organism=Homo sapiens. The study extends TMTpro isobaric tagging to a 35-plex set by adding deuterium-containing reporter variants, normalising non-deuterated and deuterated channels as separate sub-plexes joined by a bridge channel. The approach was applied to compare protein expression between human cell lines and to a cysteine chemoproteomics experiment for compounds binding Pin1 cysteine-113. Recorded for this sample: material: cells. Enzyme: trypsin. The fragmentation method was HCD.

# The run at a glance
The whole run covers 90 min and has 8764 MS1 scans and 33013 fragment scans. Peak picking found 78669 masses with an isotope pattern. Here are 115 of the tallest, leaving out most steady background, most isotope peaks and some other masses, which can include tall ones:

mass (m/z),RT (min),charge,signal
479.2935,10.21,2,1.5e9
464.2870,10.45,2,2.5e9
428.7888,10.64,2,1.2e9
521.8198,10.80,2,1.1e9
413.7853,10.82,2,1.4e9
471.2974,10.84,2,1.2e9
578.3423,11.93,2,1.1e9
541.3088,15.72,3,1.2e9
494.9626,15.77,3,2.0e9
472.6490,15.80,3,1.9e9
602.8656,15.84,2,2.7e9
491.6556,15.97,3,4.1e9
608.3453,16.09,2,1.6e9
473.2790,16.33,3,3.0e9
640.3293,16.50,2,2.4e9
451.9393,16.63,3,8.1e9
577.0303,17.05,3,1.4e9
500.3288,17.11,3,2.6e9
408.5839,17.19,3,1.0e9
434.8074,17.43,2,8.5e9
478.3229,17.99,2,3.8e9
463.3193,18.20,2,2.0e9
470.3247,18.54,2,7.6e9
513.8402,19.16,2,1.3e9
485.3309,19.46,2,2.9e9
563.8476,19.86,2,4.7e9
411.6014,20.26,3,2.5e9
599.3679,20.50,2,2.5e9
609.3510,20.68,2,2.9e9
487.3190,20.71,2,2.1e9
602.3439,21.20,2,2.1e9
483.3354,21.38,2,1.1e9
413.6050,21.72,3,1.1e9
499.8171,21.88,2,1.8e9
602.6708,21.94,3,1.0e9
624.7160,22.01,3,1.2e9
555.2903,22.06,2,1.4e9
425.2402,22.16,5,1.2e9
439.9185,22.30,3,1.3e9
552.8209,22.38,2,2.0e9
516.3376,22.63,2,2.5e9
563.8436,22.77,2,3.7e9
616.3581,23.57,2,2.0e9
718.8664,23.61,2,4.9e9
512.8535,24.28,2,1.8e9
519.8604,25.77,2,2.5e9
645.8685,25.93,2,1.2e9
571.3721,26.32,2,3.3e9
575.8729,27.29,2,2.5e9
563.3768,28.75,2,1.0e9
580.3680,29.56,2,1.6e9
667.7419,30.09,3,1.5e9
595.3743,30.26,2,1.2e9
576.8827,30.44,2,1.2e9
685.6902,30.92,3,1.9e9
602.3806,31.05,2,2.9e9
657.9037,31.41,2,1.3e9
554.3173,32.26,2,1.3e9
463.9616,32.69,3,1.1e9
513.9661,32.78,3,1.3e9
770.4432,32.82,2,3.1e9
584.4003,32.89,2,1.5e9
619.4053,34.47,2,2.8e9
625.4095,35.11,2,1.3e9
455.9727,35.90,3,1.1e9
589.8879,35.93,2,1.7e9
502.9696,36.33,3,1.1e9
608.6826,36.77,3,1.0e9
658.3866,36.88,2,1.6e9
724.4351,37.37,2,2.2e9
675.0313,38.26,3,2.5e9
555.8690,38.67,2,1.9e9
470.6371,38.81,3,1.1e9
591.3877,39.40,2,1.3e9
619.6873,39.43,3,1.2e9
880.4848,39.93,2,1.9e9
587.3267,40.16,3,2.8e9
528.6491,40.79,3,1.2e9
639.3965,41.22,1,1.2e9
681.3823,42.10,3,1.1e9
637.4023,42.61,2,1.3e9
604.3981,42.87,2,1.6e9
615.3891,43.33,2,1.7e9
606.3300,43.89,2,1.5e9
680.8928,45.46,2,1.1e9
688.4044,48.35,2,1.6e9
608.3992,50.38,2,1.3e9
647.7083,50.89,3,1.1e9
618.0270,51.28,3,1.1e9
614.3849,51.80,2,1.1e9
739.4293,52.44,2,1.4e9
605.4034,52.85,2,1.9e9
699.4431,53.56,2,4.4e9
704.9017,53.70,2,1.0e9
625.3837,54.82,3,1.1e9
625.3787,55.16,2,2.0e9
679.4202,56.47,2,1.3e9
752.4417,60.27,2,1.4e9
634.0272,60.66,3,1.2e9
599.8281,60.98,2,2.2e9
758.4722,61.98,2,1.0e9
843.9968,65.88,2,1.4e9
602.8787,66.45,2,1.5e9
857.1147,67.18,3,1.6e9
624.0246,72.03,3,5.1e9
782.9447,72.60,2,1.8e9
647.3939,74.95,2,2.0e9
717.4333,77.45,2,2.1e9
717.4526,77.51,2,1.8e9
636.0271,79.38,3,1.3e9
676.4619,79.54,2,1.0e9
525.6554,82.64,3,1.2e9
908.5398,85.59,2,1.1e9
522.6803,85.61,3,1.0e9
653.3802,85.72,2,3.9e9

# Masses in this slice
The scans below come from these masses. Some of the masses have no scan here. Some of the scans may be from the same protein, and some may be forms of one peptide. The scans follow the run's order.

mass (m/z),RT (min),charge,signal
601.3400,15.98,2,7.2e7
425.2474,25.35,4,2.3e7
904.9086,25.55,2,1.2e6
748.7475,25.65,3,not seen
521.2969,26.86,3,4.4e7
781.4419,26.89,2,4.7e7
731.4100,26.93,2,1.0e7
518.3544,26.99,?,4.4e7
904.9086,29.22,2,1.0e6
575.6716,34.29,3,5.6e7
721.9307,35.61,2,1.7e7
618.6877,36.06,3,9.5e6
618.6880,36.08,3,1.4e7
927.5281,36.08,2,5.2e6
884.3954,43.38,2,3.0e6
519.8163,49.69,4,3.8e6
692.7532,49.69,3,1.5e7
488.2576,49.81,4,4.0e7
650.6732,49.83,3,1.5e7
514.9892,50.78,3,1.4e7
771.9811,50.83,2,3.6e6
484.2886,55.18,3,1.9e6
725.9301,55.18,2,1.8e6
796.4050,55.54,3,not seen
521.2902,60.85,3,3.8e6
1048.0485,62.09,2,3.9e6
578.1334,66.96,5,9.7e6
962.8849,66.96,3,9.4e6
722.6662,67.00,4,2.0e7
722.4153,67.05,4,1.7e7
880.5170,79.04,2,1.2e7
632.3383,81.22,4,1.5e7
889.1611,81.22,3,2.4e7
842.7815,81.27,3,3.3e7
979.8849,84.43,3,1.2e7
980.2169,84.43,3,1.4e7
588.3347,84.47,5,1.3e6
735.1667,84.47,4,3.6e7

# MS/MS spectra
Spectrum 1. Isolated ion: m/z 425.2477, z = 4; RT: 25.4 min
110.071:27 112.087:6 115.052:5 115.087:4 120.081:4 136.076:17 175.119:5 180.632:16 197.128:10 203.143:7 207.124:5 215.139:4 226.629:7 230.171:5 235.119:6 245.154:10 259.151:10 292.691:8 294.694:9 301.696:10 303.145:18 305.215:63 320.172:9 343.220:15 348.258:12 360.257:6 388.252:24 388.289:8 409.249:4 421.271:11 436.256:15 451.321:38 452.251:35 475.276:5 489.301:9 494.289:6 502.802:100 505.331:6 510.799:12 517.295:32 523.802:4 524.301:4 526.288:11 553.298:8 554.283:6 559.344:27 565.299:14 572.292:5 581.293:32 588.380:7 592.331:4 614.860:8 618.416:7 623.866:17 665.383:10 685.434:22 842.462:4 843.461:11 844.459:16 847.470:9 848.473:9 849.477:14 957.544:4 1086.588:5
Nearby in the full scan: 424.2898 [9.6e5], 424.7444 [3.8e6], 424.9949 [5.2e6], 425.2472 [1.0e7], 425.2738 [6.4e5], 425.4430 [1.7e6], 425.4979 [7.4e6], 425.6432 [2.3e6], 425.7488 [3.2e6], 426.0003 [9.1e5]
Peak assignments: y1 451.321, y2 588.380, y2²⁺ 294.694, y3 685.434, y3²⁺ 343.220, y4²⁺ 421.271, y5²⁺ 502.802, y6²⁺ 559.344, y7²⁺ 623.866, b1 452.251, b2 581.293, y5-NH3²⁺ 494.289, y7-H2O²⁺ 614.860, b2-CH4SO 517.295, a2 553.298, parent-CH4SO⁴⁺ 409.249, int. PH-CO 207.124, int. PH 235.119, int. YR 320.172, int. YRPH 554.283, imm. H 110.071, imm. R-NH3 112.087, imm. Y 136.076, intact tag 305.215
ID: [TMTpro]-M[Oxidation]EIYRPHK[TMTpro]
Conf.: 99%
Protein: Histone deacetylase 2 (HDAC2, Q92769) (or a close relative)

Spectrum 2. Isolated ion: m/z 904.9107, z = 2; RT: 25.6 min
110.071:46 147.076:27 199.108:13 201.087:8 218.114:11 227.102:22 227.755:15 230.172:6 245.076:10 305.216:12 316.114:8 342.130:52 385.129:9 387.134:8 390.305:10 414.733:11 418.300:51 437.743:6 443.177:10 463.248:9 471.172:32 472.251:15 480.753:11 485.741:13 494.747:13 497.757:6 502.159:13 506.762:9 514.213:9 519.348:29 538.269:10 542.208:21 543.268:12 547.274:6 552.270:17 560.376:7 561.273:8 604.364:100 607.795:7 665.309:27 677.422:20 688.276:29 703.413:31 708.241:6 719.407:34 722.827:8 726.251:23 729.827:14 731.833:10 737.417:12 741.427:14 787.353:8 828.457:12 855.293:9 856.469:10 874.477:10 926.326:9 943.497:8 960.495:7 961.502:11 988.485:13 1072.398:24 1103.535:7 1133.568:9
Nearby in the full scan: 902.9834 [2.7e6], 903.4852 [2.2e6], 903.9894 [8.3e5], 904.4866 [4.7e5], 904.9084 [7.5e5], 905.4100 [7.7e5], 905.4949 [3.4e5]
Peak assignments: y1 147.076, y2 218.114, y6 688.276, y9 1072.398, b1 418.300, b2 519.348, b3 737.417, b4 874.477, b5 961.502, b6²⁺ 561.273, b9²⁺ 731.833, y2-NH3 201.087, b3-H2O 719.407, b4-H2O 856.469, b5-H2O 943.497, b6-H2O 1103.535, b6-H2O²⁺ 552.270, b8-H2O²⁺ 665.309, b9-H2O²⁺ 722.827, b10-H2O²⁺ 787.353, a1 390.305, int. DEA 316.114, int. PED 342.130, int. HSC[Carbamidomethyl] 385.129, int. C[Carbamidomethyl]PE 387.134, int. PEDE 471.172, int. C[Carbamidomethyl]PED 502.159, int. PEDEA 542.208, imm. H 110.071, intact tag 305.216
ID: [TMTpro]-LTW[Dioxidation]HSC[Carbamidomethyl]PEDEAQ
Conf.: 90%
Protein: Chromobox protein homolog 3 (CBX3, Q13185)

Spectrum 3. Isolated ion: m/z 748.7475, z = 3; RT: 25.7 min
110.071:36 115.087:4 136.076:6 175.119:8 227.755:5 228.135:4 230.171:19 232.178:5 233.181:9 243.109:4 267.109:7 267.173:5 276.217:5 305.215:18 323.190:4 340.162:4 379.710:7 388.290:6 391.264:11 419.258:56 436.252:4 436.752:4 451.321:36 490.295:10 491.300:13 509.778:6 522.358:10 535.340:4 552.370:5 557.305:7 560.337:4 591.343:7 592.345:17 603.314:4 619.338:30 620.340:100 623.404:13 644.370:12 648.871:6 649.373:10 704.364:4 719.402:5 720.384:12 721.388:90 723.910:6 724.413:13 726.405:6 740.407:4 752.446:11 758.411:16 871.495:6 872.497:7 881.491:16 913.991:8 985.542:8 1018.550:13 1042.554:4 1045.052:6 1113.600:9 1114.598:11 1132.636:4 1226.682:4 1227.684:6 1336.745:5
Peak assignments: y1 451.321, y2 522.358, y3 623.404, y4 752.446, y5 881.491, y6 1018.550, y6²⁺ 509.778, b1 419.258, b3 644.370, b4 758.411, b5 871.495, b6 985.542, b7 1113.600, b8 1226.682, y7-NH3 1114.598, b4-H2O 740.407, a1 391.264, int. PQN 340.162, imm. H 110.071, intact tag 305.215, b5+i 872.497, b8+i 1227.684
ID: [TMTpro]-NPQNLNQIHEETAK[TMTpro]
Conf.: 99%
Protein: C2 domain-containing protein 3 (C2CD3, Q4AC94)

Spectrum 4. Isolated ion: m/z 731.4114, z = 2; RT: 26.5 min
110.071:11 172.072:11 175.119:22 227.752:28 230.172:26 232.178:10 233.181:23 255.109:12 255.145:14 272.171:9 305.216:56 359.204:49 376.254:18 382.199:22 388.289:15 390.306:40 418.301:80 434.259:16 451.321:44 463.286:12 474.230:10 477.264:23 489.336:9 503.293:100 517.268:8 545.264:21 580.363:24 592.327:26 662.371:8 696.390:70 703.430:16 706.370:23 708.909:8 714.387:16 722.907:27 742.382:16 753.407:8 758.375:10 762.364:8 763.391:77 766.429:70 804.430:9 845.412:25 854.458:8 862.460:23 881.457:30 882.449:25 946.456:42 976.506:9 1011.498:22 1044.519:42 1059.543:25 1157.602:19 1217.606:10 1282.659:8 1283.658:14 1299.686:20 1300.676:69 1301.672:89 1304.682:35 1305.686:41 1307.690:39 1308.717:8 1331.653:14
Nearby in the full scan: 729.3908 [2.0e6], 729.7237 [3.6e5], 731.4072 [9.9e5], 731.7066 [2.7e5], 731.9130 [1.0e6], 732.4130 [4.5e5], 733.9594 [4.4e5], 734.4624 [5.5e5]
Peak assignments: y1 451.321, y2 580.363, y4 766.429, y5 881.457, y6 1044.519, b1 418.301, b3 696.390, b4 753.407, b5 882.449, b6 1011.498, a1 390.306, a5 854.458, intact tag 305.216
ID: [TMTpro]-IYDGEEK[TMTpro]
Conf.: 99%
Protein: Vacuolar protein-sorting-associated protein 36 (VPS36, Q86VN1)

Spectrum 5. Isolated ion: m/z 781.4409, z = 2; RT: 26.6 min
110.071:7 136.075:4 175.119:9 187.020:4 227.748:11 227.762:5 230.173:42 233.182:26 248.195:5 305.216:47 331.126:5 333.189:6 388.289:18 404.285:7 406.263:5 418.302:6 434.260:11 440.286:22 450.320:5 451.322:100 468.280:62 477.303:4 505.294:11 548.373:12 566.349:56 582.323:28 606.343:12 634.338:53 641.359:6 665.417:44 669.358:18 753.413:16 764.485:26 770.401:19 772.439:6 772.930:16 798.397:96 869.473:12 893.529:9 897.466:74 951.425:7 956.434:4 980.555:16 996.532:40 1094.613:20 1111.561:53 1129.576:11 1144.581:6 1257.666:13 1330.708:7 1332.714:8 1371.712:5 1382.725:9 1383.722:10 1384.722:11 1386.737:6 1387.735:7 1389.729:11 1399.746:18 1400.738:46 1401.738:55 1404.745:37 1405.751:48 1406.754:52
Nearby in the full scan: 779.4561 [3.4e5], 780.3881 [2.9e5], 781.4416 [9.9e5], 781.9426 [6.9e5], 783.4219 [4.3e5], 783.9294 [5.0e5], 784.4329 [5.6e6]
Peak assignments: y1 451.322, y2 566.349, y3 665.417, y4 764.485, y5 893.529, y6 980.555, y7 1094.613, b1 468.280, b2 582.323, b3 669.358, b4 798.397, b5 897.466, b6 996.532, b7 1111.561, a1 440.286, a3 641.359, a4 770.401, a5 869.473, parent-H2O²⁺ 772.439, parent-NH3²⁺ 772.930, int. NSE 331.126, imm. Y 136.075, intact tag 305.216
ID: [TMTpro]-YNSEVVDK[TMTpro]
Conf.: 99%
Protein: Nardilysin (NRDC, O43847)

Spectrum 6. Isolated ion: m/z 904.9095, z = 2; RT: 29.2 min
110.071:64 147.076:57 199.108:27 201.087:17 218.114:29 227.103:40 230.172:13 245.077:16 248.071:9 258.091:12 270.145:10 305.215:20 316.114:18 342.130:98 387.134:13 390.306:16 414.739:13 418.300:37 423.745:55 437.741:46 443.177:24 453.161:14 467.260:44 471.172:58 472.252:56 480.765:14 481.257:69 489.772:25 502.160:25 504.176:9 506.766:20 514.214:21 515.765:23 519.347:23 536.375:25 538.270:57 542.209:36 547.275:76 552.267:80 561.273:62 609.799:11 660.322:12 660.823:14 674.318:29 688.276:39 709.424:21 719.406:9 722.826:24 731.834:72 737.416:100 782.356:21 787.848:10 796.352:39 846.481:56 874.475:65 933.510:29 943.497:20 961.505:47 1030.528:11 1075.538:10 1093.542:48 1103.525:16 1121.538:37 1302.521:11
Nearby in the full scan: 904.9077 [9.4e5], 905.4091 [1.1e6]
The same precursor as scan 2, but 4 min later. Shared peaks include that scan's b3, b4, b5, b6²⁺, b9²⁺, y1, y2 and y6.
Peak assignments: y1 147.076, y2 218.114, y6 688.276, b1 418.300, b2 519.347, b3 737.416, b4 874.475, b5 961.505, b6 1121.538, b6²⁺ 561.273, b7²⁺ 609.799, b8²⁺ 674.318, b9²⁺ 731.834, b10²⁺ 796.352, y2-NH3 201.087, b3-H2O 719.406, b5-H2O 943.497, b6-H2O 1103.525, b6-H2O²⁺ 552.267, b9-H2O²⁺ 722.826, a1 390.306, a3 709.424, a4 846.481, a5 933.510, a6 1093.542, int. PE-CO 199.108, int. PE 227.103, int. ED 245.077, int. SC[Carbamidomethyl] 248.071, int. C[Carbamidomethyl]P 258.091, int. DEA 316.114, int. PED 342.130, int. C[Carbamidomethyl]PE 387.134, int. PEDE 471.172, int. C[Carbamidomethyl]PED 502.160, int. PEDEA 542.209, imm. H 110.071, intact tag 305.215
ID: [TMTpro]-LTW[Dioxidation]HSC[Carbamidomethyl]PEDEAQ
Conf.: 90%
Protein: Chromobox protein homolog 3 (CBX3, Q13185)

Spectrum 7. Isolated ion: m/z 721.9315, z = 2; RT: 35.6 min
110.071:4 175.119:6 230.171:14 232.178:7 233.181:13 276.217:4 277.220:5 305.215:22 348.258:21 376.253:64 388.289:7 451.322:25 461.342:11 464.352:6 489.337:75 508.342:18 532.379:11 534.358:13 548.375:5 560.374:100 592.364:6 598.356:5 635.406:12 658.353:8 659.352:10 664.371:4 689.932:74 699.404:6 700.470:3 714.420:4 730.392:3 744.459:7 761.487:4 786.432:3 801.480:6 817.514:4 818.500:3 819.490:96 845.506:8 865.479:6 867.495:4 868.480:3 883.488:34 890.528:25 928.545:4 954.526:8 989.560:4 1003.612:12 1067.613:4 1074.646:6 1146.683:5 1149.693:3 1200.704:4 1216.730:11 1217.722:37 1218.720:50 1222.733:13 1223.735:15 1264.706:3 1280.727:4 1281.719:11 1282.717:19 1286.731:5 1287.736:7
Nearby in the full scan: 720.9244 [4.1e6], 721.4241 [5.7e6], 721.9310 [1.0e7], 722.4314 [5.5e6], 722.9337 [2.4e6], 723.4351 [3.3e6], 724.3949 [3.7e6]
Peak assignments: y1 451.322, y2 598.356, y5 954.526, y6 1067.613, b1 376.253, b2 489.337, b5 845.506, y2-CH4SO 534.358, y5-CH4SO 890.528, y6-CH4SO 1003.612, b6-CH4SO 928.545, a1 348.258, a2 461.342, a5 817.514, parent-CH4SO²⁺ 689.932, intact tag 305.215
ID: [TMTpro]-ALNLEM[Oxidation]K[TMTpro]
Conf.: 30%
Other contenders: anything else [70%]
Protein: WD repeat-containing protein 87 (WDR87, Q6ZQQ6), if the peptide is right

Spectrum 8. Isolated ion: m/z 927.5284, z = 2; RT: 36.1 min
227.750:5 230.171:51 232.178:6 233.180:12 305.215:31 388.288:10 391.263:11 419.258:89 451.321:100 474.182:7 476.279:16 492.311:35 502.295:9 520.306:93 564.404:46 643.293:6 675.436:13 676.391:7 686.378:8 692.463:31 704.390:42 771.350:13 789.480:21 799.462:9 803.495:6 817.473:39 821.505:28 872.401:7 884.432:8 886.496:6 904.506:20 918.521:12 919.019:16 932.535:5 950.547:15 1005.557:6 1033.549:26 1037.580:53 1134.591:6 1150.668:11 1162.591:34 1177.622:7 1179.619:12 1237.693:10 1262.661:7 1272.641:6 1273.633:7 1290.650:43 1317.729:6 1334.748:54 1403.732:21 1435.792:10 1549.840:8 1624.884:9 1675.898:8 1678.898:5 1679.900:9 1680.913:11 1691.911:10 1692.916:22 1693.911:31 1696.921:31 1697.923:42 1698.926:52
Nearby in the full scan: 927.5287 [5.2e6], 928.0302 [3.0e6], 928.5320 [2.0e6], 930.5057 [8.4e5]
Peak assignments: y1 451.321, y2 564.404, y3 692.463, y4 821.505, y5 950.547, y6 1037.580, y7 1150.668, y8 1237.693, y9 1334.748, y10 1435.792, b1 419.258, b2 520.306, b4 704.390, b5 817.473, b6 904.506, b7 1033.549, b8 1162.591, b9 1290.650, b10 1403.732, y3-NH3 675.436, y4-H2O 803.495, y5-H2O 932.535, y9-NH3 1317.729, b2-H2O 502.295, b4-H2O 686.378, b5-H2O 799.462, b6-H2O 886.496, b9-H2O 1272.641, b9-NH3 1273.633, a1 391.263, a2 492.311, a4 676.391, a5 789.480, a7 1005.557, a8 1134.591, a9 1262.661, parent-H2O²⁺ 918.521, parent-NH3²⁺ 919.019, int. SEEQ 474.182, int. PSISEE 643.293, intact tag 305.215
ID: [TMTpro]-NTPSISEEQIK[TMTpro]
Conf.: 99%
Protein: Phosphorylated adapter RNA export protein (PHAX, Q9H814)

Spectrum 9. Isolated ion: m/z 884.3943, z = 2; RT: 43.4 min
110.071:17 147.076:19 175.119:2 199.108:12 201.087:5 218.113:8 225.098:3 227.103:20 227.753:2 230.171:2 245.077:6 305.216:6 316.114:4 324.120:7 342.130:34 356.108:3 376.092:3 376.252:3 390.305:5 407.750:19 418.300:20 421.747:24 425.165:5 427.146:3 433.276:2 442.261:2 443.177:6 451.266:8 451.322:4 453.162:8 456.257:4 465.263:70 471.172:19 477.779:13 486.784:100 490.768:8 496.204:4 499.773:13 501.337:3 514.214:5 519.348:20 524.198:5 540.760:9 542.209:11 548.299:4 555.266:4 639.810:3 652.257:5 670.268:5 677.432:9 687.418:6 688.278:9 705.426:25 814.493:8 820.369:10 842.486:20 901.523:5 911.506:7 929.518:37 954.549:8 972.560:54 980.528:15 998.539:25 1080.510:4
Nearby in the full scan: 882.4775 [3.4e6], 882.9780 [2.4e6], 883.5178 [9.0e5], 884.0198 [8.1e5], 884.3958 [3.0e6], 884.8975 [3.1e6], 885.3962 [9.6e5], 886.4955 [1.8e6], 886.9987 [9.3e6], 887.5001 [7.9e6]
Relative to scan 6, the neutral mass is about 41.03 Da lighter. Shared peaks include that scan's b1, b2, y1, y2 and y6. Moved by the same mass, divided by the ion's charge: that scan's b6 to 1080.510, b6²⁺ to 540.760.
Peak assignments: y1 147.076, y2 218.113, y6 688.278, b1 418.300, b2 519.348, b3 705.426, b4 842.486, b5 929.518, b6 1080.510, b6²⁺ 540.760, y2-NH3 201.087, y6-H2O 670.268, b2-H2O 501.337, b3-H2O 687.418, b5-H2O 911.506, a1 390.305, a3 677.432, a4 814.493, a5 901.523, int. DEA 316.114, int. PED-H2O 324.120, int. PED 342.130, int. HSC[Trioxidation] 376.092, int. PEDE 471.172, int. PEDEA 542.209, imm. H 110.071, intact tag 305.216
ID: [TMTpro]-LTWHSC[Trioxidation]PEDEAQ
Conf.: 90%
Protein: Chromobox protein homolog 3 (CBX3, Q13185)

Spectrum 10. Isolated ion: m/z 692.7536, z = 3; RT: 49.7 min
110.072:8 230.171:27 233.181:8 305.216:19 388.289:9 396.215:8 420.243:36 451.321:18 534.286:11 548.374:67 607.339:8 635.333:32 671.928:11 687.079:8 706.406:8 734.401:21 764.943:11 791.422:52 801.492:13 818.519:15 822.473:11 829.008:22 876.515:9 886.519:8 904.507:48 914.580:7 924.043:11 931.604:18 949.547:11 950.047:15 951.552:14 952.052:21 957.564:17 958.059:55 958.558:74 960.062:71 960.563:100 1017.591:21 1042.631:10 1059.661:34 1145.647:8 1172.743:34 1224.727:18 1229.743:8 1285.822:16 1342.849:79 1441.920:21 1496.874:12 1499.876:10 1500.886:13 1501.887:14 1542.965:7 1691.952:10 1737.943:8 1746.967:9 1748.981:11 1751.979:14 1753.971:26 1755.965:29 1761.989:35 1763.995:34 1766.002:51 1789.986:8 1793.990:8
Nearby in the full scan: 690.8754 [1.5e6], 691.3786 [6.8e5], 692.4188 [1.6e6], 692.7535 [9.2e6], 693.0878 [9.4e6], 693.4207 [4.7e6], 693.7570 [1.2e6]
Peak assignments: y1 451.321, y2 548.374, y4 818.519, y5 931.604, y6 1059.661, y7 1172.743, y8 1285.822, y9 1342.849, y9²⁺ 671.928, y10 1441.920, y11 1542.965, y12²⁺ 829.008, b1 420.243, b2 534.286, b3 635.333, b4 734.401, b5 791.422, b6 904.507, b7 1017.591, b8 1145.647, b11²⁺ 764.943, y4-NH3 801.492, y5-NH3 914.580, y6-NH3 1042.631, a3 607.339, a4 706.406, a6 876.515, parent-NH3³⁺ 687.079, intact tag 305.216
ID: [TMTpro]-N[Deamidated]NTVGLIQLNRPK[TMTpro]
Conf.: 99%
Protein: Enoyl-CoA hydratase, mitochondrial (ECHS1, P30084)

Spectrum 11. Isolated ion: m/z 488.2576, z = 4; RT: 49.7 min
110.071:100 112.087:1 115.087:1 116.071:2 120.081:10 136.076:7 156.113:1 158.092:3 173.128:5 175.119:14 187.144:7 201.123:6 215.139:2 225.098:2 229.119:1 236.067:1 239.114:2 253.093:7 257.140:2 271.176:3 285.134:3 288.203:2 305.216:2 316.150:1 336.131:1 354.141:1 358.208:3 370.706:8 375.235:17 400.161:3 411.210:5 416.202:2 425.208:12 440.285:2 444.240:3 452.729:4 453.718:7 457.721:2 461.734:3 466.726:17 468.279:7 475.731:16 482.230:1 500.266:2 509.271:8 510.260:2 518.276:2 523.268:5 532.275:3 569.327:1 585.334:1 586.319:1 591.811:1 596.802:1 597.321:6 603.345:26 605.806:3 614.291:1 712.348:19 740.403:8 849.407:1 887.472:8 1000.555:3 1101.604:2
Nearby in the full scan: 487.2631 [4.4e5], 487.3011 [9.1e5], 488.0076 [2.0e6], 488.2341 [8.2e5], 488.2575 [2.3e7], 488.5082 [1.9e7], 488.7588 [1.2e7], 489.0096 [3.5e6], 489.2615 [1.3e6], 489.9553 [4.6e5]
Peak assignments: y1 175.119, y2 288.203, y3 375.235, y5 603.345, y6 740.403, y6²⁺ 370.706, y7 887.472, y7²⁺ 444.240, y8 1000.555, y9 1101.604, b1 468.279, b2 597.321, b3 712.348, b4 849.407, b4²⁺ 425.208, b5²⁺ 475.731, b6²⁺ 532.275, b7²⁺ 605.806, y1-NH3 158.092, y2-NH3 271.176, y3-NH3 358.208, y5-H2O 585.334, y5-NH3 586.319, b4-H2O²⁺ 416.202, b5-H2O²⁺ 466.726, b6-H2O²⁺ 523.268, b7-H2O²⁺ 596.802, a1 440.285, a2 569.327, int. IS-CO 173.128, int. TI-CO 187.144, int. IS 201.123, int. TI 215.139, int. DH-CO 225.098, int. DI 229.119, int. HT 239.114, int. DH 253.093, int. FH-CO 257.140, int. FH 285.134, int. DIS 316.150, int. DHT-H2O 336.131, int. DHT 354.141, int. FHD 400.161, imm. H 110.071, imm. R-NH3 112.087, imm. F 120.081, imm. Y 136.076, intact tag 305.216
ID: [TMTpro]-YEDHTIFHDISLR
Conf.: 99%
Protein: Small ribosomal subunit protein uS5m (MRPS5, P82675)

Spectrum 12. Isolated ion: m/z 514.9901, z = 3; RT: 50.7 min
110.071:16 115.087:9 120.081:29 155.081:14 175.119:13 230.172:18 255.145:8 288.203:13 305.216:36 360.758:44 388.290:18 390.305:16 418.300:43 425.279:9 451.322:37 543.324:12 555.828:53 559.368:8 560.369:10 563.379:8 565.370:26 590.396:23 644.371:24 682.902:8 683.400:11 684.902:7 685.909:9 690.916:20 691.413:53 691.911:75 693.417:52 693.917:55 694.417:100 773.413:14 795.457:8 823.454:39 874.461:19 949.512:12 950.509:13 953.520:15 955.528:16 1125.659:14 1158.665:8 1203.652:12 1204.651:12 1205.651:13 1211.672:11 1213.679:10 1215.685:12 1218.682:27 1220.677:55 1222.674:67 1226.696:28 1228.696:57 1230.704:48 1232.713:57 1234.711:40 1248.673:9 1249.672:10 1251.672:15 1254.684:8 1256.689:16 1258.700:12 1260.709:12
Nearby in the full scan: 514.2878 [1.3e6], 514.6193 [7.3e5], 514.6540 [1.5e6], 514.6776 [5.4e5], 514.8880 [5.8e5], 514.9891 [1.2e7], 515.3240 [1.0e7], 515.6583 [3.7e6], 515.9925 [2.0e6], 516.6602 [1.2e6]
Peak assignments: y1 451.322, y3²⁺ 360.758, y4²⁺ 425.279, y6 1125.659, b1 418.300, b2 565.370, b3 694.417, b4 823.454, y2-NH3 590.396, a1 390.305, a4 795.457, imm. F 120.081, intact tag 305.216
ID: [TMTpro]-IFEEIRK[TMTpro]
Conf.: 95%
Protein: Nardilysin (NRDC, O43847)

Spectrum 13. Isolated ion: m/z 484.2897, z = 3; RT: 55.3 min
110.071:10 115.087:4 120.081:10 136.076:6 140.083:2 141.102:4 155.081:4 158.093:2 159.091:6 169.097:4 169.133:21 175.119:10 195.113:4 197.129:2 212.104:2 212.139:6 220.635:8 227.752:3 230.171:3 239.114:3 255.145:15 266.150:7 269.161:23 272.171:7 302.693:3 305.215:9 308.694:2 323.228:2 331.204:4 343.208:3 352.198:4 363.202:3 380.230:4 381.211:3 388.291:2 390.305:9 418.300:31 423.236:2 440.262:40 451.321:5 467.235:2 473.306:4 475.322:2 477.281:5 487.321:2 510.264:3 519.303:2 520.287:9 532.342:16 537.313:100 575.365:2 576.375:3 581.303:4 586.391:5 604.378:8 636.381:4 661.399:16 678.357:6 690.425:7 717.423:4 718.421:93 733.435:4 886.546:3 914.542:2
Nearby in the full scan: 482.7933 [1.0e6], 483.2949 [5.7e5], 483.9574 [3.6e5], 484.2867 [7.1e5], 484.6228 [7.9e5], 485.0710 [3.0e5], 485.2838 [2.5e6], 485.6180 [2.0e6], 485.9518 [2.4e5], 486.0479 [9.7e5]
Peak assignments: y1 175.119, y2 272.171, y3 343.208, y4 440.262, y4²⁺ 220.635, y5 537.313, y5²⁺ 269.161, y6 636.381, y7 733.435, b1 418.300, b2 604.378, b3 661.399, b4 718.421, b6 914.542, y1-NH3 158.093, y2-NH3 255.145, y4-NH3 423.236, y5-NH3 520.287, a1 390.305, a4 690.425, a6 886.546, int. PA-CO 141.102, int. GP 155.081, int. PA 169.097, int. PV-CO 169.133, int. PP 195.113, int. PV 197.129, int. GGP 212.104, int. PPA 266.150, int. PPAP 363.202, imm. W 159.091, intact tag 305.215
ID: [TMTpro]-LWGGPVPPAPR
Conf.: 99%
Protein: Zinc finger HIT domain-containing protein 2 (ZNHIT2, Q9UHR6)

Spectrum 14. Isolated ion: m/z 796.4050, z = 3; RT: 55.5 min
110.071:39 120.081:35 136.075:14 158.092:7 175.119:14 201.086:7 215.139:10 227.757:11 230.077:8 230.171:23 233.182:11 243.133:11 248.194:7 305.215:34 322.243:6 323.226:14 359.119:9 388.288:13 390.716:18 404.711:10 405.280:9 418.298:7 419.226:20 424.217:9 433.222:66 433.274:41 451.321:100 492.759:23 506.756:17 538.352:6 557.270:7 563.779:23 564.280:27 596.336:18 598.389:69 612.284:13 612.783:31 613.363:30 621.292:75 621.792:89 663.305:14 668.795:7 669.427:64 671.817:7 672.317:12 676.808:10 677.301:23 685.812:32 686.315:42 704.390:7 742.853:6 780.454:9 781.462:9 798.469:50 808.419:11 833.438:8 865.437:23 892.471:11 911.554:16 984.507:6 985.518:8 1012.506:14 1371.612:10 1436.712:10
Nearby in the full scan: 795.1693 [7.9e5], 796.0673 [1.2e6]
Peak assignments: none
ID: none found

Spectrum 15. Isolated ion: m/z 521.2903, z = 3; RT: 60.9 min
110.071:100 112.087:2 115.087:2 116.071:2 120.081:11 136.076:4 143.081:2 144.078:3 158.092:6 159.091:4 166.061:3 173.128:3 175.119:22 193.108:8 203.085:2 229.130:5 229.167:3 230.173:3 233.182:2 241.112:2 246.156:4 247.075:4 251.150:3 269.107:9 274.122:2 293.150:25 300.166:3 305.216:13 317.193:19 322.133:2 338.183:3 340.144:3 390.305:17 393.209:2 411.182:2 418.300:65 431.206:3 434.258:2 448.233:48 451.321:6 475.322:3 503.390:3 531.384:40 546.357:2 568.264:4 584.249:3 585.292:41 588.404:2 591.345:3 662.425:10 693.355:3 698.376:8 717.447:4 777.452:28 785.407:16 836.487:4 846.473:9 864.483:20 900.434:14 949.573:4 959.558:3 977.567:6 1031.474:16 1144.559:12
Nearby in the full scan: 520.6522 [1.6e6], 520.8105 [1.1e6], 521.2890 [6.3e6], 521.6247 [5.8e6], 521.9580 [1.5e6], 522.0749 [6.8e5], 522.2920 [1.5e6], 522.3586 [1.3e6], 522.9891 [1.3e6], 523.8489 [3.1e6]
Peak assignments: y1 175.119, y2 246.156, y3 317.193, y4 448.233, y5 585.292, y5²⁺ 293.150, y6 698.376, y7 785.407, y7²⁺ 393.209, y8 900.434, y9 1031.474, y10 1144.559, b1 418.300, b2 531.384, b3 662.425, b4 777.452, b5 864.483, b6 977.567, y1-NH3 158.092, y2-NH3 229.130, y3-NH3 300.166, y4-NH3 431.206, y5-NH3 568.264, b5-H2O 846.473, b6-H2O 959.558, a1 390.305, a2 503.390, a5 836.487, a6 949.573, int. AA-CO 115.087, int. AA 143.081, int. MA 203.085, int. HM-CO 241.112, int. MD 247.075, int. LH 251.150, int. HM 269.107, int. MAA 274.122, int. SLH 338.183, int. HMA 340.144, int. HMAA 411.182, imm. H 110.071, imm. R-NH3 112.087, intact tag 305.216
ID: [TMTpro]-LIMDSLHMAAR
Conf.: 99%
Protein: Mitofusin-2 (MFN2, O95140)

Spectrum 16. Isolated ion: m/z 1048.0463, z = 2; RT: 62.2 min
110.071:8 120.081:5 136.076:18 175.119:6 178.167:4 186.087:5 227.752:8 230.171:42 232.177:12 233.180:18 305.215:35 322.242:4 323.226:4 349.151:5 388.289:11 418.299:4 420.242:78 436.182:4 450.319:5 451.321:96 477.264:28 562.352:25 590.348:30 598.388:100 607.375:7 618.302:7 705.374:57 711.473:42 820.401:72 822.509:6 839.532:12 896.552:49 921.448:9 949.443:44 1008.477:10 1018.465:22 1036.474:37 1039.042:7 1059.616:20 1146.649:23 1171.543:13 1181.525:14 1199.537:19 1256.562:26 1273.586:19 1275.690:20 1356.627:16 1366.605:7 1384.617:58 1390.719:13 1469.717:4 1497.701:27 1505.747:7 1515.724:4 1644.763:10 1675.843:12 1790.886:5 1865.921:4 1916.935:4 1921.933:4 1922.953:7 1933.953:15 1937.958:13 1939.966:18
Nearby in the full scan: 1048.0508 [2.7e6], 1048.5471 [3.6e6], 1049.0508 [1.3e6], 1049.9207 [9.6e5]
Peak assignments: y1 451.321, y2 598.388, y3 711.473, y4 839.532, y5 896.552, y6 1059.616, y7 1146.649, y8 1275.690, y9 1390.719, y10 1505.747, y12 1675.843, b1 420.242, b2 477.264, b3 590.348, b4 705.374, b5 820.401, b6 949.443, b7 1036.474, b8 1199.537, b9 1256.562, b10 1384.617, b11 1497.701, b12 1644.763, y4-NH3 822.509, b7-H2O 1018.465, b8-H2O 1181.525, b10-H2O 1366.605, a3 562.352, a6 921.448, a7 1008.477, a8 1171.543, a10 1356.627, a11 1469.717, parent-H2O²⁺ 1039.042, int. GQ 186.087, int. YGQ 349.151, int. SYGQ 436.182, imm. F 120.081, imm. Y 136.076, intact tag 305.215
ID: [TMTpro]-DGIDDESYGQIFK[TMTpro]
Conf.: 99%
Protein: Histone deacetylase 2 (HDAC2, Q92769)

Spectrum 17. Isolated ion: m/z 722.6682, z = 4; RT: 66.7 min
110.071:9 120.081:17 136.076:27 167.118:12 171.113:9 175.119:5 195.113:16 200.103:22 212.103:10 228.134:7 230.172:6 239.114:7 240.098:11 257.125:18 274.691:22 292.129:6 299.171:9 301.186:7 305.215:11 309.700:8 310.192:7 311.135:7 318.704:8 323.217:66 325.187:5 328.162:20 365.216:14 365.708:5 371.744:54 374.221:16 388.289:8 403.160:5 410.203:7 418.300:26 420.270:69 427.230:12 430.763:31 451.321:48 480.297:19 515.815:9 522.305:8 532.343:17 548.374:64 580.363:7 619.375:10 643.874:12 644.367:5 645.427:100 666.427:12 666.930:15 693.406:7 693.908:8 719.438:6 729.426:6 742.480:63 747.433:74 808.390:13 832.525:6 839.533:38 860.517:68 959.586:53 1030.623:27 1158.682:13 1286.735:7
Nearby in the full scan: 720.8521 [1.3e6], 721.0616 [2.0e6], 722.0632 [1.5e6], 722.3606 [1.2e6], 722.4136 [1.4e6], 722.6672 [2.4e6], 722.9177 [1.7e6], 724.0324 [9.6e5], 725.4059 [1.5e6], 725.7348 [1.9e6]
Peak assignments: y1 451.321, y2 548.374, y2²⁺ 274.691, y3 645.427, y3²⁺ 323.217, y4 742.480, y4²⁺ 371.744, y5 839.533, y5²⁺ 420.270, b1 418.300, b2 532.343, b3 619.375, b4 747.433, b5 860.517, b6 959.586, b7 1030.623, b8 1158.682, b9 1286.735, b4-H2O 729.426, a4 719.438, a5 832.525, int. PP-CO 167.118, int. VA 171.113, int. PP 195.113, int. AQ 200.103, int. QV 228.134, int. QQ 257.125, int. QY 292.129, int. VAQ 299.171, int. AQQ 328.162, int. VAQQ 427.230, imm. Y 136.076, intact tag 305.215
ID: [TMTpro]-INSQLVAQQVAQQYATPPPPK[TMTpro] isolated at M+1
Conf.: 98%
Protein: RING1 and YY1-binding protein (RYBP, Q8N488)

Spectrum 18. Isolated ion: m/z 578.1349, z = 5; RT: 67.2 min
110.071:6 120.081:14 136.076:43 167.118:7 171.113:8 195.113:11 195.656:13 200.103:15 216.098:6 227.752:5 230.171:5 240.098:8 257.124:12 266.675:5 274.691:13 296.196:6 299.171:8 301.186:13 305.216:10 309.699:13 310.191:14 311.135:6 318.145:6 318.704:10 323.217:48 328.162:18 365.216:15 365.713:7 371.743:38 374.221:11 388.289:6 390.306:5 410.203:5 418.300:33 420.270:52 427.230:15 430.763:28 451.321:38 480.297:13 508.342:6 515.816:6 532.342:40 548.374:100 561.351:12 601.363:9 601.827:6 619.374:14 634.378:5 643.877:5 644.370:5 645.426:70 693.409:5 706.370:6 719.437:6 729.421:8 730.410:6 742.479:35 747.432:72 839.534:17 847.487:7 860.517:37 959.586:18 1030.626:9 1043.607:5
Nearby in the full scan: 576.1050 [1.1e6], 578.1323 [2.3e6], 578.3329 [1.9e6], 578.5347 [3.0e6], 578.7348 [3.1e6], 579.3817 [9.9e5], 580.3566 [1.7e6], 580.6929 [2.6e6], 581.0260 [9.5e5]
Peak assignments: y1 451.321, y2 548.374, y2²⁺ 274.691, y3 645.426, y3²⁺ 323.217, y4 742.479, y4²⁺ 371.743, y5 839.534, y5²⁺ 420.270, b1 418.300, b2 532.342, b3 619.374, b4 747.432, b5 860.517, b6 959.586, b7 1030.626, b3-H2O 601.363, b4-H2O 729.421, b4-NH3 730.410, a1 390.306, a4 719.437, int. PP-CO 167.118, int. VA 171.113, int. PP 195.113, int. AQ 200.103, int. SQ 216.098, int. QQ 257.124, int. VAQ 299.171, int. AQQ 328.162, int. VAQQ 427.230, imm. Y 136.076, intact tag 305.216
ID: [TMTpro]-INSQLVAQQVAQQYATPPPPK[TMTpro]
Conf.: 99%
Protein: RING1 and YY1-binding protein (RYBP, Q8N488)

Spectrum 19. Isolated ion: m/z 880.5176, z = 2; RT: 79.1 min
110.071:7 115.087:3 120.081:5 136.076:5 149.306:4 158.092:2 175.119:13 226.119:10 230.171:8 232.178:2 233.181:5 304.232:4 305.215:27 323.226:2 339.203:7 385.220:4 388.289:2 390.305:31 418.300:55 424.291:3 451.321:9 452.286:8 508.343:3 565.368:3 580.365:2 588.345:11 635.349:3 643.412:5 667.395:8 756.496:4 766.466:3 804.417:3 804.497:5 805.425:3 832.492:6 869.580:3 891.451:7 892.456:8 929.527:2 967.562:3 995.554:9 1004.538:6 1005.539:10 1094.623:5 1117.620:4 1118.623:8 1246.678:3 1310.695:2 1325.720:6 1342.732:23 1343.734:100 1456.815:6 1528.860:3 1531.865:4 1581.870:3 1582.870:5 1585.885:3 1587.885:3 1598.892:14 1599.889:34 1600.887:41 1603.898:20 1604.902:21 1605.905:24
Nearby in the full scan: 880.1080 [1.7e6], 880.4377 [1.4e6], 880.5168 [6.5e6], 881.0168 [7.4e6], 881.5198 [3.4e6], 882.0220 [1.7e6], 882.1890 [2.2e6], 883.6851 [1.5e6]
Peak assignments: y1 175.119, y5 588.345, y7 804.417, y8 891.451, y9 1004.538, y10 1117.620, y12 1342.732, b1 418.300, b3 643.412, b4 756.496, b5 869.580, y1-NH3 158.092, y3-NH3 385.220, y12-NH3 1325.720, a1 390.305, int. PQL 339.203, int. PQLL 452.286, intact tag 305.215
ID: [TMTpro]-LPQLLSSESVNLR
Conf.: 99%
Protein: Interferon-related developmental regulator 2 (IFRD2, Q12894)

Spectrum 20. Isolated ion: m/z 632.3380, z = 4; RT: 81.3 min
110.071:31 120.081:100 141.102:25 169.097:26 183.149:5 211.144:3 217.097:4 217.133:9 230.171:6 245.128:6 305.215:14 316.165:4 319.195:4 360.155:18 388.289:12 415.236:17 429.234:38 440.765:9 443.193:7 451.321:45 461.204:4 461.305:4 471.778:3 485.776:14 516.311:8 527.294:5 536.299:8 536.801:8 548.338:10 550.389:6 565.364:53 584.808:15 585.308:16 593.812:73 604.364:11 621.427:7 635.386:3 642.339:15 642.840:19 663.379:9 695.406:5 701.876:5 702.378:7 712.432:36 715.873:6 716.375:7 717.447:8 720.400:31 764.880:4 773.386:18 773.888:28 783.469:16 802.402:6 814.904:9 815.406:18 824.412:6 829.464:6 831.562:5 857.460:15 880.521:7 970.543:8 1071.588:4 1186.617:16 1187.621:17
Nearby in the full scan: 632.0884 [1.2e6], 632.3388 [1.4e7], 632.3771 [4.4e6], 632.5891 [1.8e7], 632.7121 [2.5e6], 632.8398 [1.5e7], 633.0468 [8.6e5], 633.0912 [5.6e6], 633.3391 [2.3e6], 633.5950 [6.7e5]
Peak assignments: y1 451.321, y2 565.364, y3 712.432, y4 783.469, y5 880.521, y5²⁺ 440.765, b2 516.311, b3 663.379, b4 720.400, b5 857.460, b5²⁺ 429.234, b6 970.543, b6²⁺ 485.776, b7 1071.588, b7²⁺ 536.299, b8 1186.617, b8²⁺ 593.812, b9²⁺ 642.339, b10²⁺ 715.873, b11²⁺ 773.386, y2-NH3 548.338, y3-NH3 695.406, b7-H2O²⁺ 527.294, b8-H2O²⁺ 584.808, b11-NH3²⁺ 764.880, b12-H2O²⁺ 814.904, a3 635.386, a5 829.464, int. PA-CO 141.102, int. PA 169.097, int. PF-CO 217.133, int. PF 245.128, int. PAF 316.165, int. DPF 360.155, int. TDPF 461.204, imm. H 110.071, imm. F 120.081, intact tag 305.215, b7²⁺+i 536.801, b8-H2O²⁺+i 585.308, b9²⁺+i 642.840, b10²⁺+i 716.375, b11²⁺+i 773.888, b8+i 1187.621
ID: [TMTpro]-PNFGHLTDPFDTPAFNK[TMTpro]
Conf.: 99%
Protein: Nardilysin (NRDC, O43847)

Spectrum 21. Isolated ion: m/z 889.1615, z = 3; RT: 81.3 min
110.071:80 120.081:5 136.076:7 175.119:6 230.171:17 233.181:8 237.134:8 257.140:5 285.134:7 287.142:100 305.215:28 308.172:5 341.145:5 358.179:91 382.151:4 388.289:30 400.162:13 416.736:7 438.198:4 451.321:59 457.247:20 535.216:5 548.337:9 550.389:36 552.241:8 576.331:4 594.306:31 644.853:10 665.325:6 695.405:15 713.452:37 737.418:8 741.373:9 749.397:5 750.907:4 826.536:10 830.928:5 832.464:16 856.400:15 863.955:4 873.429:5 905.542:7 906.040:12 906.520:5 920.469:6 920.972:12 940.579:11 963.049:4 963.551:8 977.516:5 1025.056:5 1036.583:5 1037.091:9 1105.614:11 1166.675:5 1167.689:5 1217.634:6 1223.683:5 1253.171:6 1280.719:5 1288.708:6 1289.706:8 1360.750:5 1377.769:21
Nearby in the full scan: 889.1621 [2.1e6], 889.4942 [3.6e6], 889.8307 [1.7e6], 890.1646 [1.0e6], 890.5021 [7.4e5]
Peak assignments: y1 451.321, y2 550.389, y3 713.452, y4 826.536, y5 940.579, y7 1166.675, y8 1223.683, y9 1280.719, y10 1377.769, y11²⁺ 905.542, y12²⁺ 963.049, y13²⁺ 1036.583, b2 287.142, b3 358.179, b4 457.247, b5 594.306, b6 741.373, b7 856.400, b8 1288.708, b8²⁺ 644.853, b14²⁺ 920.469, y10-NH3 1360.750, int. VH 237.134, int. HF-CO 257.140, int. HF 285.134, int. AVH 308.172, int. PEN 341.145, int. HFD 400.162, int. PGGPE 438.198, int. DK[TMTpro] 548.337, int. PGGPEN 552.241, int. FDK[TMTpro] 695.405, int. HFDK[TMTpro] 832.464, imm. H 110.071, imm. F 120.081, imm. Y 136.076, intact tag 305.215, y11²⁺+i 906.040, b14²⁺+i 920.972, y12²⁺+i 963.551, y13²⁺+i 1037.091, b8+i 1289.706
ID: [Acetyl]-MLAVHFDK[TMTpro]PGGPENLYVK[TMTpro]
Conf.: 99%
Protein: Quinone oxidoreductase PIG3 (TP53I3, Q53FA7)

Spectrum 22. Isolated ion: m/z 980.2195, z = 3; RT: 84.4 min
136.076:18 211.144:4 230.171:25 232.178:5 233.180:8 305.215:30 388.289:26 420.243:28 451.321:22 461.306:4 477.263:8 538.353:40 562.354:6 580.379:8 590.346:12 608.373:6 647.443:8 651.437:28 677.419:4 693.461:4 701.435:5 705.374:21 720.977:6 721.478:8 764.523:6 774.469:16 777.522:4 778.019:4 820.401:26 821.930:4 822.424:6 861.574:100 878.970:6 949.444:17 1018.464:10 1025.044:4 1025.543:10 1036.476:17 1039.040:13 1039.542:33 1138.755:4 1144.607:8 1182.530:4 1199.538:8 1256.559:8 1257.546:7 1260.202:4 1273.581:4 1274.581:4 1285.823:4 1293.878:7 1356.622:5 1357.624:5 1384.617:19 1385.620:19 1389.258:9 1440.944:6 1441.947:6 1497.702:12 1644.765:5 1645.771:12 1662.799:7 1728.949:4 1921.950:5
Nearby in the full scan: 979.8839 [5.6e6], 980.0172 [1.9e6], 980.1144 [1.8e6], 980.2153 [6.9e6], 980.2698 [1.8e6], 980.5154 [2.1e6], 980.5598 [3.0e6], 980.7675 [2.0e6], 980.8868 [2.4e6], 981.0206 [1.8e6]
Peak assignments: y1 451.321, y2 538.353, y3 651.437, y4 764.523, y5 861.574, y6 1293.878, y6²⁺ 647.443, y7 1440.944, y7²⁺ 720.977, y8²⁺ 777.522, b1 420.243, b2 477.263, b3 590.346, b4 705.374, b5 820.401, b6 949.444, b7 1036.476, b8 1199.538, b9 1256.559, b10 1384.617, b11 1497.702, b12 1644.765, b13²⁺ 1039.040, b7-H2O 1018.464, a3 562.354, a10 1356.622, int. PI 211.144, int. FK[TMTpro] 580.379, int. IFK[TMTpro] 693.461, imm. Y 136.076, intact tag 305.215, y7²⁺+i 721.478, y8²⁺+i 778.019, b13²⁺+i 1039.542, a10+i 1357.624, b10+i 1385.620, y7+i 1441.947, b12+i 1645.771
ID: [TMTpro]-DGIDDESYGQIFK[TMTpro]PIISK[TMTpro] isolated at M+1
Conf.: 90%
Protein: Histone deacetylase 2 (HDAC2, Q92769)

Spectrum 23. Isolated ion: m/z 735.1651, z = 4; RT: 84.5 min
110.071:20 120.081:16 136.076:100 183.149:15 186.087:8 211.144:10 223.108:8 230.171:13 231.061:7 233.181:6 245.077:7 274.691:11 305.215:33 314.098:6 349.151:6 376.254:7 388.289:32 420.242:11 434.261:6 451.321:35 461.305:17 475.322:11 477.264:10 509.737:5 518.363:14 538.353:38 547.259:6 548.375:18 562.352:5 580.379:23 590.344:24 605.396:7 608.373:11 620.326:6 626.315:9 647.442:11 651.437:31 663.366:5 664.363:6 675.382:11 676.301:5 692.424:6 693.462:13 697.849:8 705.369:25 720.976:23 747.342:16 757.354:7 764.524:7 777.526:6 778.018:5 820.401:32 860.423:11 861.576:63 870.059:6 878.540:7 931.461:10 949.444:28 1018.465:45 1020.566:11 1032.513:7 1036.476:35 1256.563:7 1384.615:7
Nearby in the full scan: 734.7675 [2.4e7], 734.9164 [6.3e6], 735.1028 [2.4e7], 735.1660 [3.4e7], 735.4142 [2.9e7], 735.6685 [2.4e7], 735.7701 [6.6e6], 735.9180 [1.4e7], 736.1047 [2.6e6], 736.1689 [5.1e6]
Compared with scan 16, the neutral mass is about 842.55 Da heavier. Recurring here: scan 16's b3, b4, b5, b6, b7, b9, b10 and y1.
Peak assignments: y1 451.321, y2 538.353, y3 651.437, y4 764.524, y5 861.576, y6²⁺ 647.442, y7²⁺ 720.976, y8²⁺ 777.526, y10²⁺ 870.059, y10³⁺ 580.379, b1 420.242, b2 477.264, b3 590.344, b4 705.369, b5 820.401, b6 949.444, b7 1036.476, b9 1256.563, b10 1384.615, b7-H2O 1018.465, a3 562.352, int. PI-CO 183.149, int. GQ 186.087, int. PI 211.144, int. DD 231.061, int. DE 245.077, int. YGQ 349.151, int. IFK[TMTpro] 693.462, imm. F 120.081, imm. Y 136.076, intact tag 305.215
ID: [TMTpro]-DGIDDESYGQIFK[TMTpro]PIISK[TMTpro]
Conf.: 99%
Protein: Histone deacetylase 2 (HDAC2, Q92769)

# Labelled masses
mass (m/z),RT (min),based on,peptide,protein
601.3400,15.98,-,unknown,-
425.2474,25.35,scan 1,[TMTpro]-M[Oxidation]EIYRPHK[TMTpro],HDAC2 (or a close relative)
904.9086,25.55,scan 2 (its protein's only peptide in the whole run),[TMTpro]-LTW[Dioxidation]HSC[Carbamidomethyl]PEDEAQ,CBX3 (rests on one peptide)
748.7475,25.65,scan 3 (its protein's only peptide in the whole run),[TMTpro]-NPQNLNQIHEETAK[TMTpro],C2CD3 (rests on one peptide)
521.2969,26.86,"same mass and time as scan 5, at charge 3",[TMTpro]-YNSEVVDK[TMTpro],NRDC
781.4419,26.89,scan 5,[TMTpro]-YNSEVVDK[TMTpro],NRDC
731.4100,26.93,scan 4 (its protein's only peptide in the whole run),[TMTpro]-IYDGEEK[TMTpro],VPS36 (rests on one peptide)
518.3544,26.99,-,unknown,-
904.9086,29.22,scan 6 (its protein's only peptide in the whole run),[TMTpro]-LTW[Dioxidation]HSC[Carbamidomethyl]PEDEAQ,CBX3 (rests on one peptide)
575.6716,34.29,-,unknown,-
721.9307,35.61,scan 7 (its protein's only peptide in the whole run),[TMTpro]-ALNLEM[Oxidation]K[TMTpro] (only a guess),"WDR87, if the peptide is right (rests on one peptide)"
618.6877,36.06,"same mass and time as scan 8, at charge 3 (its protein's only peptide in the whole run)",[TMTpro]-NTPSISEEQIK[TMTpro],PHAX (rests on one peptide)
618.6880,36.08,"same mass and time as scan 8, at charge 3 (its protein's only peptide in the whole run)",[TMTpro]-NTPSISEEQIK[TMTpro],PHAX (rests on one peptide)
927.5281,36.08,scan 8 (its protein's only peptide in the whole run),[TMTpro]-NTPSISEEQIK[TMTpro],PHAX (rests on one peptide)
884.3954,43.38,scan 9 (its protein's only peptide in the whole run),[TMTpro]-LTWHSC[Trioxidation]PEDEAQ,CBX3 (rests on one peptide)
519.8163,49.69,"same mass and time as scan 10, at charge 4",[TMTpro]-N[Deamidated]NTVGLIQLNRPK[TMTpro],ECHS1
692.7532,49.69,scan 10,[TMTpro]-N[Deamidated]NTVGLIQLNRPK[TMTpro],ECHS1
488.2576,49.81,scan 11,[TMTpro]-YEDHTIFHDISLR,MRPS5
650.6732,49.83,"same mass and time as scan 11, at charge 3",[TMTpro]-YEDHTIFHDISLR,MRPS5
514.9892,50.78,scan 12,[TMTpro]-IFEEIRK[TMTpro],NRDC
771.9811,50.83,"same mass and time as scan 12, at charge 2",[TMTpro]-IFEEIRK[TMTpro],NRDC
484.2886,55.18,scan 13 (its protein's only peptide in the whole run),[TMTpro]-LWGGPVPPAPR,ZNHIT2 (rests on one peptide)
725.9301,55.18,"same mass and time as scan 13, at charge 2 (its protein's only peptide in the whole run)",[TMTpro]-LWGGPVPPAPR,ZNHIT2 (rests on one peptide)
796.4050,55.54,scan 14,unknown,-
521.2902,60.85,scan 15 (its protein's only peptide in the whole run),[TMTpro]-LIMDSLHMAAR,MFN2 (rests on one peptide)
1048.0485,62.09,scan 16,[TMTpro]-DGIDDESYGQIFK[TMTpro],HDAC2
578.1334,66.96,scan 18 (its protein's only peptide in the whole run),[TMTpro]-INSQLVAQQVAQQYATPPPPK[TMTpro],RYBP (rests on one peptide)
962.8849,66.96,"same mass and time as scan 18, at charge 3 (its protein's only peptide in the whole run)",[TMTpro]-INSQLVAQQVAQQYATPPPPK[TMTpro],RYBP (rests on one peptide)
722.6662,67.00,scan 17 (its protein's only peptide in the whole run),[TMTpro]-INSQLVAQQVAQQYATPPPPK[TMTpro] isolated at M+1,RYBP (rests on one peptide)
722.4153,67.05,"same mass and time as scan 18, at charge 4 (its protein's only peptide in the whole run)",[TMTpro]-INSQLVAQQVAQQYATPPPPK[TMTpro],RYBP (rests on one peptide)
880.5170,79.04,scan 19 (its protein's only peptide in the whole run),[TMTpro]-LPQLLSSESVNLR,IFRD2 (rests on one peptide)
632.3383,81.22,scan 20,[TMTpro]-PNFGHLTDPFDTPAFNK[TMTpro],NRDC
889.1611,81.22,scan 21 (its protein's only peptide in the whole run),[Acetyl]-MLAVHFDK[TMTpro]PGGPENLYVK[TMTpro],TP53I3 (rests on one peptide)
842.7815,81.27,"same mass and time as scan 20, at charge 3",[TMTpro]-PNFGHLTDPFDTPAFNK[TMTpro],NRDC
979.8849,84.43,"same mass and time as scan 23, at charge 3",[TMTpro]-DGIDDESYGQIFK[TMTpro]PIISK[TMTpro],HDAC2
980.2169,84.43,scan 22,[TMTpro]-DGIDDESYGQIFK[TMTpro]PIISK[TMTpro] isolated at M+1,HDAC2
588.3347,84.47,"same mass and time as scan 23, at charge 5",[TMTpro]-DGIDDESYGQIFK[TMTpro]PIISK[TMTpro],HDAC2
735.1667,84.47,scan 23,[TMTpro]-DGIDDESYGQIFK[TMTpro]PIISK[TMTpro],HDAC2

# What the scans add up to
- Scans 1, 16, 22 and 23: 3 peptides of Histone deacetylase 2 (HDAC2, Q92769). These scans cover residues 52-59 and 231-248 of its 488 residues. 1 of the peptides could also come from a close relative.
- Scans 5, 12 and 20: 3 peptides of Nardilysin (NRDC, O43847). These scans cover residues 411-427, 541-547 and 986-993 of its 1151 residues.